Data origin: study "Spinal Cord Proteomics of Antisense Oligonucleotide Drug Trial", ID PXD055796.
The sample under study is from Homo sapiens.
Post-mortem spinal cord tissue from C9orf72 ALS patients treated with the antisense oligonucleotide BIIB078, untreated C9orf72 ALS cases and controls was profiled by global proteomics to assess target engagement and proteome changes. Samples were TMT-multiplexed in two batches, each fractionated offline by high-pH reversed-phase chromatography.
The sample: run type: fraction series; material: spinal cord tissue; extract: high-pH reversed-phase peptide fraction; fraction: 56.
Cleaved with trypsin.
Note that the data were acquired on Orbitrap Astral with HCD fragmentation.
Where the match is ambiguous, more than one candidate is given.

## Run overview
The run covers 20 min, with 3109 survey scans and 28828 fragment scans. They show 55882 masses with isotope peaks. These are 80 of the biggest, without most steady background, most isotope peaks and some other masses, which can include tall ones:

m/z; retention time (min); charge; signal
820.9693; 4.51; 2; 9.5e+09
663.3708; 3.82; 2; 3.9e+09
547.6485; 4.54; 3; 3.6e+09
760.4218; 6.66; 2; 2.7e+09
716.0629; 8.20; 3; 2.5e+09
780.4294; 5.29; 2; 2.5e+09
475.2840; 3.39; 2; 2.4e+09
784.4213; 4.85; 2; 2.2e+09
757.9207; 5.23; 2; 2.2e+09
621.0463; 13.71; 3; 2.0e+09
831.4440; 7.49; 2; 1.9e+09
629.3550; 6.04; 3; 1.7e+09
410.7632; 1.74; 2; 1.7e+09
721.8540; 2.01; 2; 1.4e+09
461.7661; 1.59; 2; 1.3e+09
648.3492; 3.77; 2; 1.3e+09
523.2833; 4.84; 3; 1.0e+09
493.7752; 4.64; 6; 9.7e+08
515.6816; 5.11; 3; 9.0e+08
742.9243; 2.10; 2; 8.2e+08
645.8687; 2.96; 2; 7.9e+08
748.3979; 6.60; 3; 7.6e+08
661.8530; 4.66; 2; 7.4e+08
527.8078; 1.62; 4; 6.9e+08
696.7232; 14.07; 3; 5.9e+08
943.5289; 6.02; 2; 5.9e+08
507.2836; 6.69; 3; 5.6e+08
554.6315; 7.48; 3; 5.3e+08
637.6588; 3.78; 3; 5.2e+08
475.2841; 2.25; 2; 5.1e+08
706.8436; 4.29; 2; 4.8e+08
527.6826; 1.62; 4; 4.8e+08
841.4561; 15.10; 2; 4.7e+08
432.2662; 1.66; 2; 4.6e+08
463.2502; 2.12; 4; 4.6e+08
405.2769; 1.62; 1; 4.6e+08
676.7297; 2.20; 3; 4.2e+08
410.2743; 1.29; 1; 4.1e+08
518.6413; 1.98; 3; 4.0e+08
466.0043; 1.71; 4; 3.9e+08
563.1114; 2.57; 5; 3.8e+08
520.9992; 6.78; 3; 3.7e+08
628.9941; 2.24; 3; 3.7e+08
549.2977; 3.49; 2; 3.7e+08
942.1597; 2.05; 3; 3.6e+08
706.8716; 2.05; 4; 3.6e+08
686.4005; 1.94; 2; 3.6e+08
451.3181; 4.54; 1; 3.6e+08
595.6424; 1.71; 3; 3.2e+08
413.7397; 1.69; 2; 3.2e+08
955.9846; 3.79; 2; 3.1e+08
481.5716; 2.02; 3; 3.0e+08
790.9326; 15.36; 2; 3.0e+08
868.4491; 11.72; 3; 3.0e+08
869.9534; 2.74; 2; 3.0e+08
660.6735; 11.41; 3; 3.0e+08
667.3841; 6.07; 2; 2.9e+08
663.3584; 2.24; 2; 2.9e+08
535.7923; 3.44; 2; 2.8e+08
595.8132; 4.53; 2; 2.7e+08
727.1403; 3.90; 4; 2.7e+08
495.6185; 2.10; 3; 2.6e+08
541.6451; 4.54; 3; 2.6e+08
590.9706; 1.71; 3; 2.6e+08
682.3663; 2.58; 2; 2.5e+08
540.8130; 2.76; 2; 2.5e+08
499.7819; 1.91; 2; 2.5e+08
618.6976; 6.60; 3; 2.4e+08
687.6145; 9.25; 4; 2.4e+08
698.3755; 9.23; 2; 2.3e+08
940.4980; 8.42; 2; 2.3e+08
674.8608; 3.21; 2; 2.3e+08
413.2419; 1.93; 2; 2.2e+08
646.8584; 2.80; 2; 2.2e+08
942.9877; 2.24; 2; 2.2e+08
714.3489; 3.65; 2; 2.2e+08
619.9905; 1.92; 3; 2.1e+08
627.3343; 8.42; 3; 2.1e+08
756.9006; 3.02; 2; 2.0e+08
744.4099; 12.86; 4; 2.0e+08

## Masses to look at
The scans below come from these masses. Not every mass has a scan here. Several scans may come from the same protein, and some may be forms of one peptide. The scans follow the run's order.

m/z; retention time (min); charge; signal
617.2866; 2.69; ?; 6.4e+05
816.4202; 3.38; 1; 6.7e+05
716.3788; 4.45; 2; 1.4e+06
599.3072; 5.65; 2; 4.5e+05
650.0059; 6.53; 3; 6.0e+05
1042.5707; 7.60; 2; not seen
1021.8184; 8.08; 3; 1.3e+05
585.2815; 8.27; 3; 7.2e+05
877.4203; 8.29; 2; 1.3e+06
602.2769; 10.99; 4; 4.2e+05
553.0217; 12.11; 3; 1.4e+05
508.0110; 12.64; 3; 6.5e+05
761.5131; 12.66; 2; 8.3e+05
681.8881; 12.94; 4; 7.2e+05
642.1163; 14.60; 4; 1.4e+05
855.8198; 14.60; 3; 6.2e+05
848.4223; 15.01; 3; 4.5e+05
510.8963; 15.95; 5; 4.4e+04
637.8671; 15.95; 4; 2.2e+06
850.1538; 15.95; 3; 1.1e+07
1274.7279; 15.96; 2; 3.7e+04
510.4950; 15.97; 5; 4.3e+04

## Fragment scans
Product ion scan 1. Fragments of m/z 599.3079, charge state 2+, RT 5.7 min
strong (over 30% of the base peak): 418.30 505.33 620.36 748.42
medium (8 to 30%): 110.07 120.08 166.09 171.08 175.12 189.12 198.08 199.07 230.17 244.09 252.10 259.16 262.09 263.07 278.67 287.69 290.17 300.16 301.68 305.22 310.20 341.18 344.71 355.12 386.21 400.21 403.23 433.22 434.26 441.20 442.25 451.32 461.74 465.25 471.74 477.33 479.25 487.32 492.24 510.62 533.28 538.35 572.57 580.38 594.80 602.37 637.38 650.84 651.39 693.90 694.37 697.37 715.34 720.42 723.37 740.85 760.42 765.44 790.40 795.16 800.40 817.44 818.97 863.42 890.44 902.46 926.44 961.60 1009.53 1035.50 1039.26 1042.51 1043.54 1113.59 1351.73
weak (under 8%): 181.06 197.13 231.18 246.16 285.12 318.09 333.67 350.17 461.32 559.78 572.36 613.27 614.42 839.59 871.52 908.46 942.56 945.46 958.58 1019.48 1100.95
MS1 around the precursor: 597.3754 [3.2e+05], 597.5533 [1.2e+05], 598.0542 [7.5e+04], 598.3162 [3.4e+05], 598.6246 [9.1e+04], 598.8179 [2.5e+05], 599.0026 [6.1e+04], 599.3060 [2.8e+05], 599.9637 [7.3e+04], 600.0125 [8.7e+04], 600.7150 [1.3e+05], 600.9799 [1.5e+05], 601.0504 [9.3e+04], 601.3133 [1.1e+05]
Peptide call: (+304.21)-LSDQC(+57.02)TGL, probability 0.98
Peak assignments: {"y2": 189.12, "y3": 290.17, "cleaved tag": 305.22, "b1": 418.30, "a2": 477.33, "b2-18": 487.32, "b2": 505.33, "b3": 620.36, "a4": 720.42, "b4": 748.42, "b5-18": 890.44, "b5": 908.46}

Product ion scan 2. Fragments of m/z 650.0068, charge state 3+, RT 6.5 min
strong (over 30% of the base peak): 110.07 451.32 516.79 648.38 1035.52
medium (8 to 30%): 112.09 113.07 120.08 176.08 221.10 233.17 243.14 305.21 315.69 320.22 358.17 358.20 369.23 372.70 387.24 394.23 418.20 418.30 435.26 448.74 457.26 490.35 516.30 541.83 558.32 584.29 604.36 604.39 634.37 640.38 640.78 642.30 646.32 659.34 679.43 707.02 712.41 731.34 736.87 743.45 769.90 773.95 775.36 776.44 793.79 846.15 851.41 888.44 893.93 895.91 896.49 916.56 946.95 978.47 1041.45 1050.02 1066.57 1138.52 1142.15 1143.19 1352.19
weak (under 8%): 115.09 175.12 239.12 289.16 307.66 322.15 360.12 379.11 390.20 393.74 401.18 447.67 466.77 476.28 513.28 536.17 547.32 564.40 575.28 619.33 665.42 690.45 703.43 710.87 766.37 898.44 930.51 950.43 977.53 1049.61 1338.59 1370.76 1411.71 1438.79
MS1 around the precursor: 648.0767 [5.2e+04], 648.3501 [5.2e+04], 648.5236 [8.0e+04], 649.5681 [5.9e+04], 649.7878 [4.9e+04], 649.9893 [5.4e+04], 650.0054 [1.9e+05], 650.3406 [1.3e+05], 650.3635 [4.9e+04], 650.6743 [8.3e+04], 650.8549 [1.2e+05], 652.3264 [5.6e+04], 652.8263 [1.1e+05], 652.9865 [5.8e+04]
Peptide call: (+304.21)-LTEQHFIELDENR, probability 0.99
Peak assignments: {"imm H": 110.07, "imm R-17": 112.09, "imm F": 120.08, "y1": 175.12, "y2": 289.16, "cleaved tag": 305.21, "internal FIE": 390.20, "y3-17": 401.18, "y3": 418.20, "b1": 418.30, "b5-17^2": 448.74, "b5^2": 457.26, "y10-17^2": 642.30, "y5": 646.32, "b3": 648.38, "y6": 775.36, "b4": 776.44, "y7": 888.44, "b5-17": 896.49, "y8": 1035.52}

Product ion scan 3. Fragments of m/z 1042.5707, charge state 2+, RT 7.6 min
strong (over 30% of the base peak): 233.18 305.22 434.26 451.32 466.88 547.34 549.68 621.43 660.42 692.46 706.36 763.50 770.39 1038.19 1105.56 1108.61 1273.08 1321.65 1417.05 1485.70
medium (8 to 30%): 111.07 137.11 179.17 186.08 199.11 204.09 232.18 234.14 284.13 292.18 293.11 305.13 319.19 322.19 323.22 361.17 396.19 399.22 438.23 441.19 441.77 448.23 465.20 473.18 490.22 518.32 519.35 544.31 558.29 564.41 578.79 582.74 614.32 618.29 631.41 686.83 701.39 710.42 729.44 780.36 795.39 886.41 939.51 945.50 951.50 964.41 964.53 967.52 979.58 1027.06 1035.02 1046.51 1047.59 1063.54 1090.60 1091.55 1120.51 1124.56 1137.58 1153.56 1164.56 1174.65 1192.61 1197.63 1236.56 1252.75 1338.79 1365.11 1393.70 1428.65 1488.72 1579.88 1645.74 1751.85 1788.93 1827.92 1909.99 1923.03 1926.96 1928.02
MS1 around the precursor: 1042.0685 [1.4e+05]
Peptide call: (+304.21)-ELLSNDESEAAGLK(+304.21), probability 0.99
Peak assignments: {"b1": 434.26, "y1": 451.32, "a2": 519.35, "b2": 547.34, "y2": 564.41, "y3": 621.43, "b3": 660.42, "y4": 692.46, "b4-18": 729.44, "y5": 763.50, "y7": 979.58, "y8-18": 1090.60, "b7": 1105.56, "y8": 1108.61, "b8": 1192.61, "b9": 1321.65}

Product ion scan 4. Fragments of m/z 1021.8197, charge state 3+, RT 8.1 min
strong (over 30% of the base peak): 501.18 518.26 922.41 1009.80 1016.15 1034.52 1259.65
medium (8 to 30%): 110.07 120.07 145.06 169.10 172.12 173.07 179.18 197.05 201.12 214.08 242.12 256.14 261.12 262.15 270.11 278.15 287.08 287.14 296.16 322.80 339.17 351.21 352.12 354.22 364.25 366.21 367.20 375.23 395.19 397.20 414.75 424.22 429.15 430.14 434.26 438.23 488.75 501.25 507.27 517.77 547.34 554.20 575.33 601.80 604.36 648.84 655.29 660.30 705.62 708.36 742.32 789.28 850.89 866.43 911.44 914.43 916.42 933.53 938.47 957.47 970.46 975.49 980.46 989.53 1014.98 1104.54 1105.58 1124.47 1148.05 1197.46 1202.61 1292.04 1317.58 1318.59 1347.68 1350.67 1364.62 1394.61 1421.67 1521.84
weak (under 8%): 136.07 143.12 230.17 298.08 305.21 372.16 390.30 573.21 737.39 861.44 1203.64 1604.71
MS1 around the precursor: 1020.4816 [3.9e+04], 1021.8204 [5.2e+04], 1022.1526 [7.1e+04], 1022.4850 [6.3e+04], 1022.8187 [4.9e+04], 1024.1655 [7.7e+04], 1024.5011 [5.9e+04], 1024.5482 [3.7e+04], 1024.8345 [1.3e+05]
Peptide call: (+304.21)-ELGPC(+57.02)GGEAC(+57.02)GPDLSGPAPASGSPYLSR, probability 0.99
Peak assignments: {"imm Y": 136.07, "internal SGP": 242.12, "y2": 262.15, "internal GPD": 270.11, "cleaved tag": 305.21, "y3": 375.23, "internal PAPAS": 424.22, "internal C(+57.02)GPD": 430.14, "b1": 434.26, "internal PC(+57.02)GGE": 501.18, "y10^2": 517.77, "b2": 547.34, "y12^2": 601.80, "b3": 604.36, "b5": 861.44, "y8": 866.43, "b7-18": 957.47, "b7": 975.49, "y20^2": 980.46, "p-17^3": 1016.15, "y10": 1034.52, "b8": 1104.54, "y11": 1105.58, "y12": 1202.61, "y13": 1259.65, "b10-18": 1317.58, "b10-18 iso1": 1318.59, "b13": 1604.71}

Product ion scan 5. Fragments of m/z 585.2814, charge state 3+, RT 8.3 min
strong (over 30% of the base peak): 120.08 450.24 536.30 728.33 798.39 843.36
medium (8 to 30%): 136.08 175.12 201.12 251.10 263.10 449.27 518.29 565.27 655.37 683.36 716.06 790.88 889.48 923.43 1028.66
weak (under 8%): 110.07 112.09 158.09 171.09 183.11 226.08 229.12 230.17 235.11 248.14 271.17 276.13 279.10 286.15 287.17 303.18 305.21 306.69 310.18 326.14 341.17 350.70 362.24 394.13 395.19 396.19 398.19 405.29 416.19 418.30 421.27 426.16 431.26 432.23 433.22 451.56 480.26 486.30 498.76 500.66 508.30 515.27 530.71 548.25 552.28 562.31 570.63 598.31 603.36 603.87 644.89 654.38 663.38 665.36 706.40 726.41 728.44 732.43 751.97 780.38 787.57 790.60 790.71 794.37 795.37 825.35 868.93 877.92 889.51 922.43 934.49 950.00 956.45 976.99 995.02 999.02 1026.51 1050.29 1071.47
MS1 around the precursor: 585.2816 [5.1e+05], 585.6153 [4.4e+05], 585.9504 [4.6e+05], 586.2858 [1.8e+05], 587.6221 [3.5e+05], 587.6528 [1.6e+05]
Peptide call: (+304.21)-GSSFDLDYDFQR, probability 0.99
Peak assignments: {"imm R-17": 112.09, "imm F": 120.08, "imm Y": 136.08, "y1-17": 158.09, "y1": 175.12, "internal DL-28": 201.12, "internal DL": 229.12, "internal SF": 235.11, "internal FQ-28": 248.14, "internal DY-28": 251.10, "internal FD": 263.10, "internal FQ": 276.13, "internal DY": 279.10, "y2-17": 286.15, "y2": 303.18, "cleaved tag": 305.21, "b1": 362.24, "a2": 421.27, "internal YDF": 426.16, "b2-18": 431.26, "y3-18": 432.23, "y3-17": 433.22, "b2": 449.27, "y3": 450.24, "a3": 508.30, "b3-18": 518.29, "b3": 536.30, "y4-17": 548.25, "y4": 565.27, "a4": 655.37, "b4-18": 665.36, "b4": 683.36, "y5": 728.33, "b5-18": 780.38, "b5": 798.39, "y6-18": 825.35, "y6": 843.36, "y7": 956.45, "b7": 1026.51, "y8": 1071.47}

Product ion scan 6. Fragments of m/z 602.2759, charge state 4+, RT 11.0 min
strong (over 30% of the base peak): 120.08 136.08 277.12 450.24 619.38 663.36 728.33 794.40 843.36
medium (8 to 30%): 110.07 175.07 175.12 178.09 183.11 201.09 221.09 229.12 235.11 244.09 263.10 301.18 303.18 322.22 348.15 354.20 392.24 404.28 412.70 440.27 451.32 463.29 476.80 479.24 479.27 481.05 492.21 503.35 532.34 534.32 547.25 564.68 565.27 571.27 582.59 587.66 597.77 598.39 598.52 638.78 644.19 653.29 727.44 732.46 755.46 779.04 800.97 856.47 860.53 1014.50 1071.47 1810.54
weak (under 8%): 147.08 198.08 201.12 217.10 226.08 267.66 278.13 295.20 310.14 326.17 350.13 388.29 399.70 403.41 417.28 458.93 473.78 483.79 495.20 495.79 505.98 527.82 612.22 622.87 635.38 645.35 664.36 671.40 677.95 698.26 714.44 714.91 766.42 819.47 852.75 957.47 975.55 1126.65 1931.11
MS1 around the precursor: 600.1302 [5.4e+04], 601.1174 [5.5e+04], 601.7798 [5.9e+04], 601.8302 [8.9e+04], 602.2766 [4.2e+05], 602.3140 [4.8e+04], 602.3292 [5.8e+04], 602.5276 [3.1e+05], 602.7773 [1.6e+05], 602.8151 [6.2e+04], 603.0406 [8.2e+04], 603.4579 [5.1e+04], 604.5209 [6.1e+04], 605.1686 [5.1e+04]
Compared with scan 5, this peptide measures about 652.25 Da heavier. Shared peaks include scan 5's y1, y2, y3, y4, y5, y6 and y8. Moved by the same mass: scan 5's b1 to 1014.50 (b7 here).
Peptide call: (+304.21)-SAAEMYGSSFDLDYDFQR, probability 0.99
Peak assignments: {"imm F": 120.08, "imm Y": 136.08, "y1": 175.12, "y2": 303.18, "internal SFD": 350.13, "b1": 392.24, "y3": 450.24, "b2": 463.29, "b3": 534.32, "y4-18": 547.25, "y4": 565.27, "p-18^4": 597.77, "b4-18": 645.35, "y10^2": 653.29, "b4": 663.36, "y5": 728.33, "b5": 794.40, "y6": 843.36, "b6": 957.47, "b7": 1014.50, "y8": 1071.47}

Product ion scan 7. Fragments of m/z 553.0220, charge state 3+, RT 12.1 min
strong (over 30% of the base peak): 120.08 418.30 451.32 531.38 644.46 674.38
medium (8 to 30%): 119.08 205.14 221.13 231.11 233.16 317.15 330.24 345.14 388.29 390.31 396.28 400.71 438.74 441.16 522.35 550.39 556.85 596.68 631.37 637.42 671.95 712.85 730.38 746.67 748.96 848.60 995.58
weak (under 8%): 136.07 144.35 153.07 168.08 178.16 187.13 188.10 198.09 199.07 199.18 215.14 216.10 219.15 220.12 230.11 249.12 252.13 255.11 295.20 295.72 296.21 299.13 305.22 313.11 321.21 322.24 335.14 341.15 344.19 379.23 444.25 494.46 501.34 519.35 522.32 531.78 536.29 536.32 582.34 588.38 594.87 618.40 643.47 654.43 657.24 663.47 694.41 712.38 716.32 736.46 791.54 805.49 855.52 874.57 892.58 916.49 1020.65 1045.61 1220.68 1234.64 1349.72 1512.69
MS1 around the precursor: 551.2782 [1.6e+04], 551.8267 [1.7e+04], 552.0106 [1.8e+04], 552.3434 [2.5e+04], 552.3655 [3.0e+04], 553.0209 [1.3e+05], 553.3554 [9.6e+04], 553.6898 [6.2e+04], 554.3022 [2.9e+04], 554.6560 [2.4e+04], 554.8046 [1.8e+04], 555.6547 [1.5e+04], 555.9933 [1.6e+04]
Peptide call: (+304.21)-LIIFTQSVK(+304.21), probability 0.99
Peak assignments: {"imm F": 120.08, "internal QS-18": 198.09, "internal QS": 216.10, "internal FT-28": 221.13, "internal TQ": 230.11, "internal FT-18": 231.11, "internal FT": 249.12, "cleaved tag": 305.22, "b1": 418.30, "y1": 451.32, "b2": 531.38, "y2": 550.39, "y3": 637.42, "b3": 644.46, "b5-18": 874.57, "b5": 892.58, "y6-18": 995.58}

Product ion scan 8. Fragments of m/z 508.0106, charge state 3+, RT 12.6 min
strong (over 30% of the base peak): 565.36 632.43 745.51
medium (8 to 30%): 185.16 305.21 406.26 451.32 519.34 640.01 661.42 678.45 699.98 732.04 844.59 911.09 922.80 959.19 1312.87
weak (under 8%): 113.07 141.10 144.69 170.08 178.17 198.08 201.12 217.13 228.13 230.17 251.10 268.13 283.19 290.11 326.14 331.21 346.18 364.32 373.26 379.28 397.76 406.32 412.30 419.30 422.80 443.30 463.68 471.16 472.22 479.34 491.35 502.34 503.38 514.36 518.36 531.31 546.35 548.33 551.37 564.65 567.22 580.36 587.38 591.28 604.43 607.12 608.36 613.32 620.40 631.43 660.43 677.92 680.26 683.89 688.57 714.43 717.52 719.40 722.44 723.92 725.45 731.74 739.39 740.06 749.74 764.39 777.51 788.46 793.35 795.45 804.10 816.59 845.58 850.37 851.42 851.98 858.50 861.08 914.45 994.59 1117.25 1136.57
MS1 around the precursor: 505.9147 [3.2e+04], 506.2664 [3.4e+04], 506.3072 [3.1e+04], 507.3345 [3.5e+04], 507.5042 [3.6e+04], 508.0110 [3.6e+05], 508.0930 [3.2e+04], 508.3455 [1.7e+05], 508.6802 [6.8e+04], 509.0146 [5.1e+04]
Peptide call: (+304.21)-TLLLVLNK(+304.21), probability 0.99
Peak assignments: {"internal LN": 228.13, "y2^2": 283.19, "cleaved tag": 305.21, "y3-17^2": 331.21, "b1": 406.26, "y1": 451.32, "a2": 491.35, "y6^2": 502.34, "b2": 519.34, "y2-17": 548.33, "y2": 565.36, "a3": 604.43, "b3": 632.43, "y3-18": 660.43, "y3-17": 661.42, "y3": 678.45, "b4": 745.51, "y4": 777.51, "a5": 816.59, "b5": 844.59}

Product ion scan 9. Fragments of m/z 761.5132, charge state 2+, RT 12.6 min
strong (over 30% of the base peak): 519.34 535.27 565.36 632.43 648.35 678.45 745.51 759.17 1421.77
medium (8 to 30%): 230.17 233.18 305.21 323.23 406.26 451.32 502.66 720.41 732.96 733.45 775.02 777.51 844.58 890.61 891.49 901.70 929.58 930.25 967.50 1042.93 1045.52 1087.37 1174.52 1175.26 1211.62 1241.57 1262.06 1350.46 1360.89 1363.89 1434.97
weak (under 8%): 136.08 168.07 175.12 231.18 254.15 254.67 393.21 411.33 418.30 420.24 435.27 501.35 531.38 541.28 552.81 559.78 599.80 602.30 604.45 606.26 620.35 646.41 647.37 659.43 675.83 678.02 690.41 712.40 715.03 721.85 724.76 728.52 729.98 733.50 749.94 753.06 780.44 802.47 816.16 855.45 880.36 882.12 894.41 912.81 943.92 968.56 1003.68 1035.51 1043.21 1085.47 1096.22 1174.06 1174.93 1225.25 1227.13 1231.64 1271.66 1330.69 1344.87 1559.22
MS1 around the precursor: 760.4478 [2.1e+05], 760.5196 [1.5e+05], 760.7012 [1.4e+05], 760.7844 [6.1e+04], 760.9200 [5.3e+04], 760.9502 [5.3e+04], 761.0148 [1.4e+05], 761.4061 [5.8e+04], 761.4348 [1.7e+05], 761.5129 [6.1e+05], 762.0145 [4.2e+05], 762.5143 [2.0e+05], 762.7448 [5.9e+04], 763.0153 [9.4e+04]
The same neutral mass as scan 8, in a different charge state and at about the same time. The peaks in common include scan 8's b2, b3, b4, b5, y1, y2, y3 and y4.
Peptide call: (+304.21)-TLLLVLNK(+304.21), probability 0.99
Peak assignments: {"cleaved tag": 305.21, "b1": 406.26, "y1": 451.32, "b2": 519.34, "y2": 565.36, "b3": 632.43, "y3": 678.45, "b4": 745.51, "y4": 777.51, "b5": 844.58, "y5": 890.61, "y6": 1003.68}

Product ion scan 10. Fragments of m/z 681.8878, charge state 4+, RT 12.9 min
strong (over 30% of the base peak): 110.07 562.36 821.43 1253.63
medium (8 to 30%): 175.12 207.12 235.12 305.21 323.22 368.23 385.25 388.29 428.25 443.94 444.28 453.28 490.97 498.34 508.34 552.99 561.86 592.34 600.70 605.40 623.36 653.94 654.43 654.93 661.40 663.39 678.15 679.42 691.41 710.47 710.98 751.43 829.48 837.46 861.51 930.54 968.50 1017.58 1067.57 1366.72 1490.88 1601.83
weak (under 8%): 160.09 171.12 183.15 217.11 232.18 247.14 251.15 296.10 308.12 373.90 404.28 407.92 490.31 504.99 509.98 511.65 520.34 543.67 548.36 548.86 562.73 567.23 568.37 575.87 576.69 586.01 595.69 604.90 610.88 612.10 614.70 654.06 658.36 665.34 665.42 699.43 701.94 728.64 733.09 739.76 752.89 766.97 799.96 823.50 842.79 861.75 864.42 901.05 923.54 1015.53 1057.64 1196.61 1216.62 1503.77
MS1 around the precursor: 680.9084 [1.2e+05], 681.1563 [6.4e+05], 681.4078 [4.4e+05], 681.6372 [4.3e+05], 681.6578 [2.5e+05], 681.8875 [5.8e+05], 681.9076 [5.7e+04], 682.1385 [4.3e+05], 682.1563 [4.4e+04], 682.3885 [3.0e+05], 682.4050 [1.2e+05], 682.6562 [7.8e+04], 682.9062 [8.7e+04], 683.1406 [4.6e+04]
Peptide call: (+304.21)-WTVK(+304.21)PHIGEVFC(+57.02)YLPLR with an M+1 precursor, probability 0.99
Peak assignments: {"imm H": 110.07, "y1": 175.12, "internal PH-28": 207.12, "internal PH": 235.12, "internal VF": 247.14, "internal HI": 251.15, "cleaved tag": 305.21, "y3-17": 368.23, "y3": 385.25, "b6^3": 453.28, "b7^3": 490.97, "y4": 498.34, "b8^3": 509.98, "b9^3": 552.99, "b4^2": 562.36, "b10^3": 586.01, "b2": 592.34, "b5^2": 610.88, "y5": 661.40, "b6^2": 679.42, "b3": 691.41, "y6": 821.43, "y7": 968.50, "y8": 1067.57, "y9": 1196.61, "y10": 1253.63, "y11": 1366.72, "y12": 1503.77}

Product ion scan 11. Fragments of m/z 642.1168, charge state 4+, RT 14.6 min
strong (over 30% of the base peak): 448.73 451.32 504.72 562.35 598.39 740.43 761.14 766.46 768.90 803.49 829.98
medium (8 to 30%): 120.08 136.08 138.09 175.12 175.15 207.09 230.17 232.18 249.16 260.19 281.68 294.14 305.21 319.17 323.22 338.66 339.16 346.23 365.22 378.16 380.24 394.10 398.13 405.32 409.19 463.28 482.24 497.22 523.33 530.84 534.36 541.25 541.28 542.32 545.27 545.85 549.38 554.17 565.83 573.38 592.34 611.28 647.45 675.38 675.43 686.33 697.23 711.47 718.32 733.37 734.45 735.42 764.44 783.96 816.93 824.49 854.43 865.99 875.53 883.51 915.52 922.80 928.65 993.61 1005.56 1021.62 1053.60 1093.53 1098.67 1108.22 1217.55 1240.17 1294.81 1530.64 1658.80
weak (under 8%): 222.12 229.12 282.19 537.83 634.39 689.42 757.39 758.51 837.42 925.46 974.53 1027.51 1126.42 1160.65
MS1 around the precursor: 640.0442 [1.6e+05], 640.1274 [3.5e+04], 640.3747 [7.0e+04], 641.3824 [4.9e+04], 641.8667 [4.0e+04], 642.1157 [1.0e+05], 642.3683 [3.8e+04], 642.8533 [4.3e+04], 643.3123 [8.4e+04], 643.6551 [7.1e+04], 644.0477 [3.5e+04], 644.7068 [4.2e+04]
Peptide call: (+304.21)-SLGLQMPVVVQSM(+15.99)YIFK(+304.21) with an M+1 precursor, probability 0.65; else (+304.21)-SLGLQM(+15.99)PVVVQSMYIFK(+304.21) with an M+1 precursor, probability 0.20; else (+304.21)-SLGLQMP(+15.99)VVVQSMYIFK(+304.21) with an M+1 precursor, probability 0.05
The fragments leave the site open.
Peak assignments for the leading candidate: {"imm F": 120.08, "imm Y": 136.08, "cleaved tag": 305.21, "internal SM(+15.99)Y": 398.13, "y1": 451.32, "a3": 534.36, "b3": 562.35, "y2": 598.39, "b4": 675.43, "y3": 711.47, "b5": 803.49}

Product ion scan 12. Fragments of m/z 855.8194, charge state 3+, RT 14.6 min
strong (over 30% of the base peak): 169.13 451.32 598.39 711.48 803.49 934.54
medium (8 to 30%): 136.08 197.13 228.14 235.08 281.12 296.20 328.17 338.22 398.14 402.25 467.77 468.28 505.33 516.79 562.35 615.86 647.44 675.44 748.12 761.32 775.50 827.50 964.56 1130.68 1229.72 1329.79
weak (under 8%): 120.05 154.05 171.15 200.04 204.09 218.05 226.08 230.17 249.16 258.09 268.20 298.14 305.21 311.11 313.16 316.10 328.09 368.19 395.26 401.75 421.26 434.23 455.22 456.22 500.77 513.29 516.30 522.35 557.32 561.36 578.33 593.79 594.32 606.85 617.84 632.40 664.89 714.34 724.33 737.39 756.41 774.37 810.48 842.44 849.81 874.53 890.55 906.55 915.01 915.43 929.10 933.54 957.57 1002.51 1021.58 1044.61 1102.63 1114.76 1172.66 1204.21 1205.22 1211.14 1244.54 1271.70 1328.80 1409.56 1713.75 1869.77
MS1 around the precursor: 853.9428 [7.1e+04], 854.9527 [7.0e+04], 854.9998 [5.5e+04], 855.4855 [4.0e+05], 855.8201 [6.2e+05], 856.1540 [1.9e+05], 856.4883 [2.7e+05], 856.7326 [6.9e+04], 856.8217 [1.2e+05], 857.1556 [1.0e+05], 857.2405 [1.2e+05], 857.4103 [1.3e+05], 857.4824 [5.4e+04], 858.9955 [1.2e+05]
Peptide call: (+304.21)-SLGLQMPVVVQSM(+15.99)YIFK(+304.21) with an M+1 precursor, probability 0.99
Peak assignments: {"imm Y": 136.08, "internal PV-28": 169.13, "internal PV": 197.13, "internal VQ": 228.14, "internal SM(+15.99)": 235.08, "internal PVV": 296.20, "cleaved tag": 305.21, "internal M(+15.99)Y": 311.11, "internal MPV": 328.17, "internal PVVV": 395.26, "y1": 451.32, "b2": 505.33, "b3": 562.35, "y2": 598.39, "a4": 647.44, "b4": 675.44, "y3": 711.48, "a5": 775.50, "b5": 803.49, "p-17^3": 849.81, "y4": 874.53, "a6": 906.55, "b6": 934.54, "y5": 1021.58, "y6-64": 1044.61, "b8": 1130.68, "b9": 1229.72, "b10": 1328.80}

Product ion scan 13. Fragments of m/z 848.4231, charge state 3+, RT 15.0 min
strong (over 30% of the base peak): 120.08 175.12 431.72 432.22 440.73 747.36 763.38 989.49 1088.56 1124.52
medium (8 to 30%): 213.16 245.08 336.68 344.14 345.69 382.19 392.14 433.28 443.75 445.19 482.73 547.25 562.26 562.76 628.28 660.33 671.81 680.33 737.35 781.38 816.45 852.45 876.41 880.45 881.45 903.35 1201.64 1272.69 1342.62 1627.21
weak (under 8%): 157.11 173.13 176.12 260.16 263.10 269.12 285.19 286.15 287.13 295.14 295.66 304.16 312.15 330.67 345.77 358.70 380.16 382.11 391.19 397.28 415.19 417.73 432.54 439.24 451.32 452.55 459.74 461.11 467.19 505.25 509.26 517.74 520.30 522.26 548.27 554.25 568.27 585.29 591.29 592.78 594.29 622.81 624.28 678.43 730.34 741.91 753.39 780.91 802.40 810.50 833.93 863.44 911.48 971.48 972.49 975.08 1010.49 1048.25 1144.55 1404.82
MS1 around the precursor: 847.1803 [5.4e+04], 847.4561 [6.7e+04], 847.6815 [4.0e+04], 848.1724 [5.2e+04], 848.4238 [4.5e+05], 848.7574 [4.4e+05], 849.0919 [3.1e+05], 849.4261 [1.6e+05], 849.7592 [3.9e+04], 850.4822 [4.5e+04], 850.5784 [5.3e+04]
Peptide call: (+304.21)-QSC(+57.02)TVEDFALVLESIDQER, probability 0.99
Peak assignments: {"imm F": 120.08, "y1-18": 157.11, "y1": 175.12, "y1 iso1": 176.12, "internal LV": 213.16, "internal ED": 245.08, "internal DF": 263.10, "y2-18": 286.15, "y2-17": 287.13, "y2": 304.16, "y5^2": 330.67, "internal VED": 344.14, "internal EDF": 392.14, "y3-17": 415.19, "y3": 432.22, "b1": 433.28, "internal TVED": 445.19, "b2": 520.30, "y4": 547.25, "y5": 660.33, "b3": 680.33, "y6-17": 730.34, "y6": 747.36, "a4": 753.39, "b4-18": 763.38, "b4": 781.38, "a5": 852.45, "y7": 876.41, "b5": 880.45, "y8-18": 971.48, "y8": 989.49, "y9": 1088.56, "b7": 1124.52, "y10": 1201.64, "y11": 1272.69, "b9": 1342.62}

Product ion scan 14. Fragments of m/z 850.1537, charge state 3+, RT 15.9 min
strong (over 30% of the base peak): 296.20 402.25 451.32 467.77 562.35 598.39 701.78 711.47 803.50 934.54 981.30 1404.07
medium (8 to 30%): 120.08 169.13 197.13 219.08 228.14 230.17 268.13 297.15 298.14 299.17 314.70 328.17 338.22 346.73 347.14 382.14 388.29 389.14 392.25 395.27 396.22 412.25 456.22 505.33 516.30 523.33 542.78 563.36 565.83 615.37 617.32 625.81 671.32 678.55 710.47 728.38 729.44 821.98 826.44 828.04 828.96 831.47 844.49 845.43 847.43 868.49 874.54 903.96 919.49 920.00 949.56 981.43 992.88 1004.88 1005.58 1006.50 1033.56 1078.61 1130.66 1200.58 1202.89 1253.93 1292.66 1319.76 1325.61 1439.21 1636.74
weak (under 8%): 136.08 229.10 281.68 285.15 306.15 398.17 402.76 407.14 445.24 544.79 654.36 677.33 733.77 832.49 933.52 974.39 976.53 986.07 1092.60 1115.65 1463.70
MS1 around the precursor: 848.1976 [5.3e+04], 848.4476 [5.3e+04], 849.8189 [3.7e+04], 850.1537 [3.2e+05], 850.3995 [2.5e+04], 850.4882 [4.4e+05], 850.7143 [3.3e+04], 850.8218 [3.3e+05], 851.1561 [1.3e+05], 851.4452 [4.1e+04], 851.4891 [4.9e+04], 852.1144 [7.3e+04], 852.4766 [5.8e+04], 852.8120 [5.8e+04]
Peptide call: (+304.21)-SLGLQMPVVVQSMYIFK(+304.21), probability 0.99
Peak assignments: {"imm F": 120.08, "imm Y": 136.08, "internal PVV": 296.20, "internal GLQ": 299.17, "internal MPV": 328.17, "internal QSM": 347.14, "internal SMY": 382.14, "b1": 392.25, "internal PVVV": 395.27, "internal LGLQ": 412.25, "y1": 451.32, "internal QMPV": 456.22, "b2": 505.33, "b3": 562.35, "y2": 598.39, "y3": 711.47, "b5": 803.50, "p-17^3": 844.49, "y4": 874.54, "b6": 934.54, "y5": 1005.58, "y6": 1092.60, "b8": 1130.66, "y8": 1319.76}

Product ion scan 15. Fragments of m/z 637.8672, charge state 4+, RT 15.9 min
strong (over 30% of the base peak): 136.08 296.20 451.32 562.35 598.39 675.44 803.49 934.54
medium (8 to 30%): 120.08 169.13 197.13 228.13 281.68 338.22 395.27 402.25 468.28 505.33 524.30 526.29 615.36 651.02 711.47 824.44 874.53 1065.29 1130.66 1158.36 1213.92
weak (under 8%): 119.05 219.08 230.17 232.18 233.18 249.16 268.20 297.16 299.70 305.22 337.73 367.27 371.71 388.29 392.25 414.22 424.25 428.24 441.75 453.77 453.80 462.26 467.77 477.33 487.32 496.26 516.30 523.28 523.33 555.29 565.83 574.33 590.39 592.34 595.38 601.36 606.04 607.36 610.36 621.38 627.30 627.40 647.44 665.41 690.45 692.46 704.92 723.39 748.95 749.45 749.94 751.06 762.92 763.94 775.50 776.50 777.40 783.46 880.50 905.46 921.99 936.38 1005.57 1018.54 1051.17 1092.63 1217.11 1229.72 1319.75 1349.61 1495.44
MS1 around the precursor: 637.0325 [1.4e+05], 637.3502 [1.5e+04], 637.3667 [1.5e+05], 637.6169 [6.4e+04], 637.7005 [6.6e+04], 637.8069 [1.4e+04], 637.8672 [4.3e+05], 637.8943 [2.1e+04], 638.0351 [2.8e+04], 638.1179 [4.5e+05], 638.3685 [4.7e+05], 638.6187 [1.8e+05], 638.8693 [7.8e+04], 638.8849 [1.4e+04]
Same neutral mass as scan 14, at another charge and at about the same time. The peaks in common include that scan's b6, b8, y1, y2, y3, y4, y5 and y8.
Peptide call: (+304.21)-SLGLQMPVVVQSMYIFK(+304.21), probability 0.99
Peak assignments: {"imm F": 120.08, "imm Y": 136.08, "internal PV-28": 169.13, "internal PV": 197.13, "internal SM": 219.08, "internal VQ": 228.13, "internal PVV": 296.20, "y2^2": 299.70, "b1": 392.25, "internal PVVV": 395.27, "y1": 451.32, "a2": 477.33, "b2-18": 487.32, "b2": 505.33, "b3": 562.35, "y2": 598.39, "internal PVVVQS": 610.36, "a4": 647.44, "b4": 675.44, "y3": 711.47, "a5": 775.50, "b5": 803.49, "y4": 874.53, "b6": 934.54, "y5": 1005.57, "b8": 1130.66, "b9": 1229.72, "y8": 1319.75}

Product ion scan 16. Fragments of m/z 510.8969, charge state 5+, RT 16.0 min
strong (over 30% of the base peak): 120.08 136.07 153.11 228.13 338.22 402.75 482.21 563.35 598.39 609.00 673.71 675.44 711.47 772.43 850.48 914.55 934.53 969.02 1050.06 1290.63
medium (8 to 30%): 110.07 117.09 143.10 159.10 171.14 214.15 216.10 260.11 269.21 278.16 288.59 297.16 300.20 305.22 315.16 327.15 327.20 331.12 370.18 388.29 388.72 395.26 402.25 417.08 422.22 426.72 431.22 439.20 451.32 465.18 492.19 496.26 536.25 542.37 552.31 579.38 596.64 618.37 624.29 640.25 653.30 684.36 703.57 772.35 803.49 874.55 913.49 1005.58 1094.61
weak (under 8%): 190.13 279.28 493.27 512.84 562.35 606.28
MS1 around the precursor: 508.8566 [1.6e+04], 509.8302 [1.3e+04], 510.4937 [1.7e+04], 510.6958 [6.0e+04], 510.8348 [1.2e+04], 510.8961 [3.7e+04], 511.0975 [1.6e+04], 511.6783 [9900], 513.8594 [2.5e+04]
Peptide call: (+304.21)-SLGLQMPVVVQSMYIFK(+304.21) with an M+2 precursor, probability 0.99
Peak assignments: {"imm F": 120.08, "imm Y": 136.07, "internal VQS-18": 297.16, "internal VQS": 315.16, "internal PVVV": 395.26, "y1": 451.32, "b3": 562.35, "b3 iso1": 563.35, "y2": 598.39, "b4": 675.44, "y3": 711.47, "b5": 803.49, "b6": 934.53, "y5": 1005.58}

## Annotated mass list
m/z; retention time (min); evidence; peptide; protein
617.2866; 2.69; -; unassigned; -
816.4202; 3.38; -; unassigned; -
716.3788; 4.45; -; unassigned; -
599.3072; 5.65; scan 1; (+304.21)-LSDQC(+57.02)TGL; TUBA4A
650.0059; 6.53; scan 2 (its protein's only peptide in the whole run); (+304.21)-LTEQHFIELDENR; SMC5 (rests on one peptide)
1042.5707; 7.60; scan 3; (+304.21)-ELLSNDESEAAGLK(+304.21); PSD3
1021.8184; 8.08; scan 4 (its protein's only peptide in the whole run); (+304.21)-ELGPC(+57.02)GGEAC(+57.02)GPDLSGPAPASGSPYLSR; LMTK2 (rests on one peptide)
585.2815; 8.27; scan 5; (+304.21)-GSSFDLDYDFQR; HNRNPC
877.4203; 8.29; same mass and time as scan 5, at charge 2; (+304.21)-GSSFDLDYDFQR; HNRNPC
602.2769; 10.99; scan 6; (+304.21)-SAAEMYGSSFDLDYDFQR; HNRNPC
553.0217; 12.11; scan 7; (+304.21)-LIIFTQSVK(+304.21); SACS
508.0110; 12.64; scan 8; (+304.21)-TLLLVLNK(+304.21); SACS (or a close relative)
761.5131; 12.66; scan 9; (+304.21)-TLLLVLNK(+304.21); SACS (or a close relative)
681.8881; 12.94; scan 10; (+304.21)-WTVK(+304.21)PHIGEVFC(+57.02)YLPLR with an M+1 precursor; SACS
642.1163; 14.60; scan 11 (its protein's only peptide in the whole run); (+304.21)-SLGLQMPVVVQSM(+15.99)YIFK(+304.21) with an M+1 precursor (site uncertain); PHYHD1 (rests on one peptide)
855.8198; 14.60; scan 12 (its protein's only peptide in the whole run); (+304.21)-SLGLQMPVVVQSM(+15.99)YIFK(+304.21) with an M+1 precursor; PHYHD1 (rests on one peptide)
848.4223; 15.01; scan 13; (+304.21)-QSC(+57.02)TVEDFALVLESIDQER; SACS
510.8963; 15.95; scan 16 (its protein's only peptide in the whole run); (+304.21)-SLGLQMPVVVQSMYIFK(+304.21) with an M+2 precursor; PHYHD1 (rests on one peptide)
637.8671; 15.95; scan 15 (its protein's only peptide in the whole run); (+304.21)-SLGLQMPVVVQSMYIFK(+304.21); PHYHD1 (rests on one peptide)
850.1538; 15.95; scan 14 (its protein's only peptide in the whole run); (+304.21)-SLGLQMPVVVQSMYIFK(+304.21); PHYHD1 (rests on one peptide)
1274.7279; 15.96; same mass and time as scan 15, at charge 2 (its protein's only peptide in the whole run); (+304.21)-SLGLQMPVVVQSMYIFK(+304.21); PHYHD1 (rests on one peptide)
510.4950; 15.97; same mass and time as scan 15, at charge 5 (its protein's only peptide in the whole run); (+304.21)-SLGLQMPVVVQSMYIFK(+304.21); PHYHD1 (rests on one peptide)

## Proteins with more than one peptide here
- Scans 5 and 6: 2 peptides of Isoform C1 of Heterogeneous nuclear ribonucleoproteins C1/C2 (HNRNPC, P07910-2). These scans cover residues 100-117 of its 293 residues.
- Scans 7, 8, 9, 10 and 13: 4 peptides of Sacsin (SACS, Q9NZJ4). These scans cover residues 1130-1137, 1683-1691, 1861-1877 and 2393-2411 of its 4579 residues. 1 of the peptides could also come from a close relative.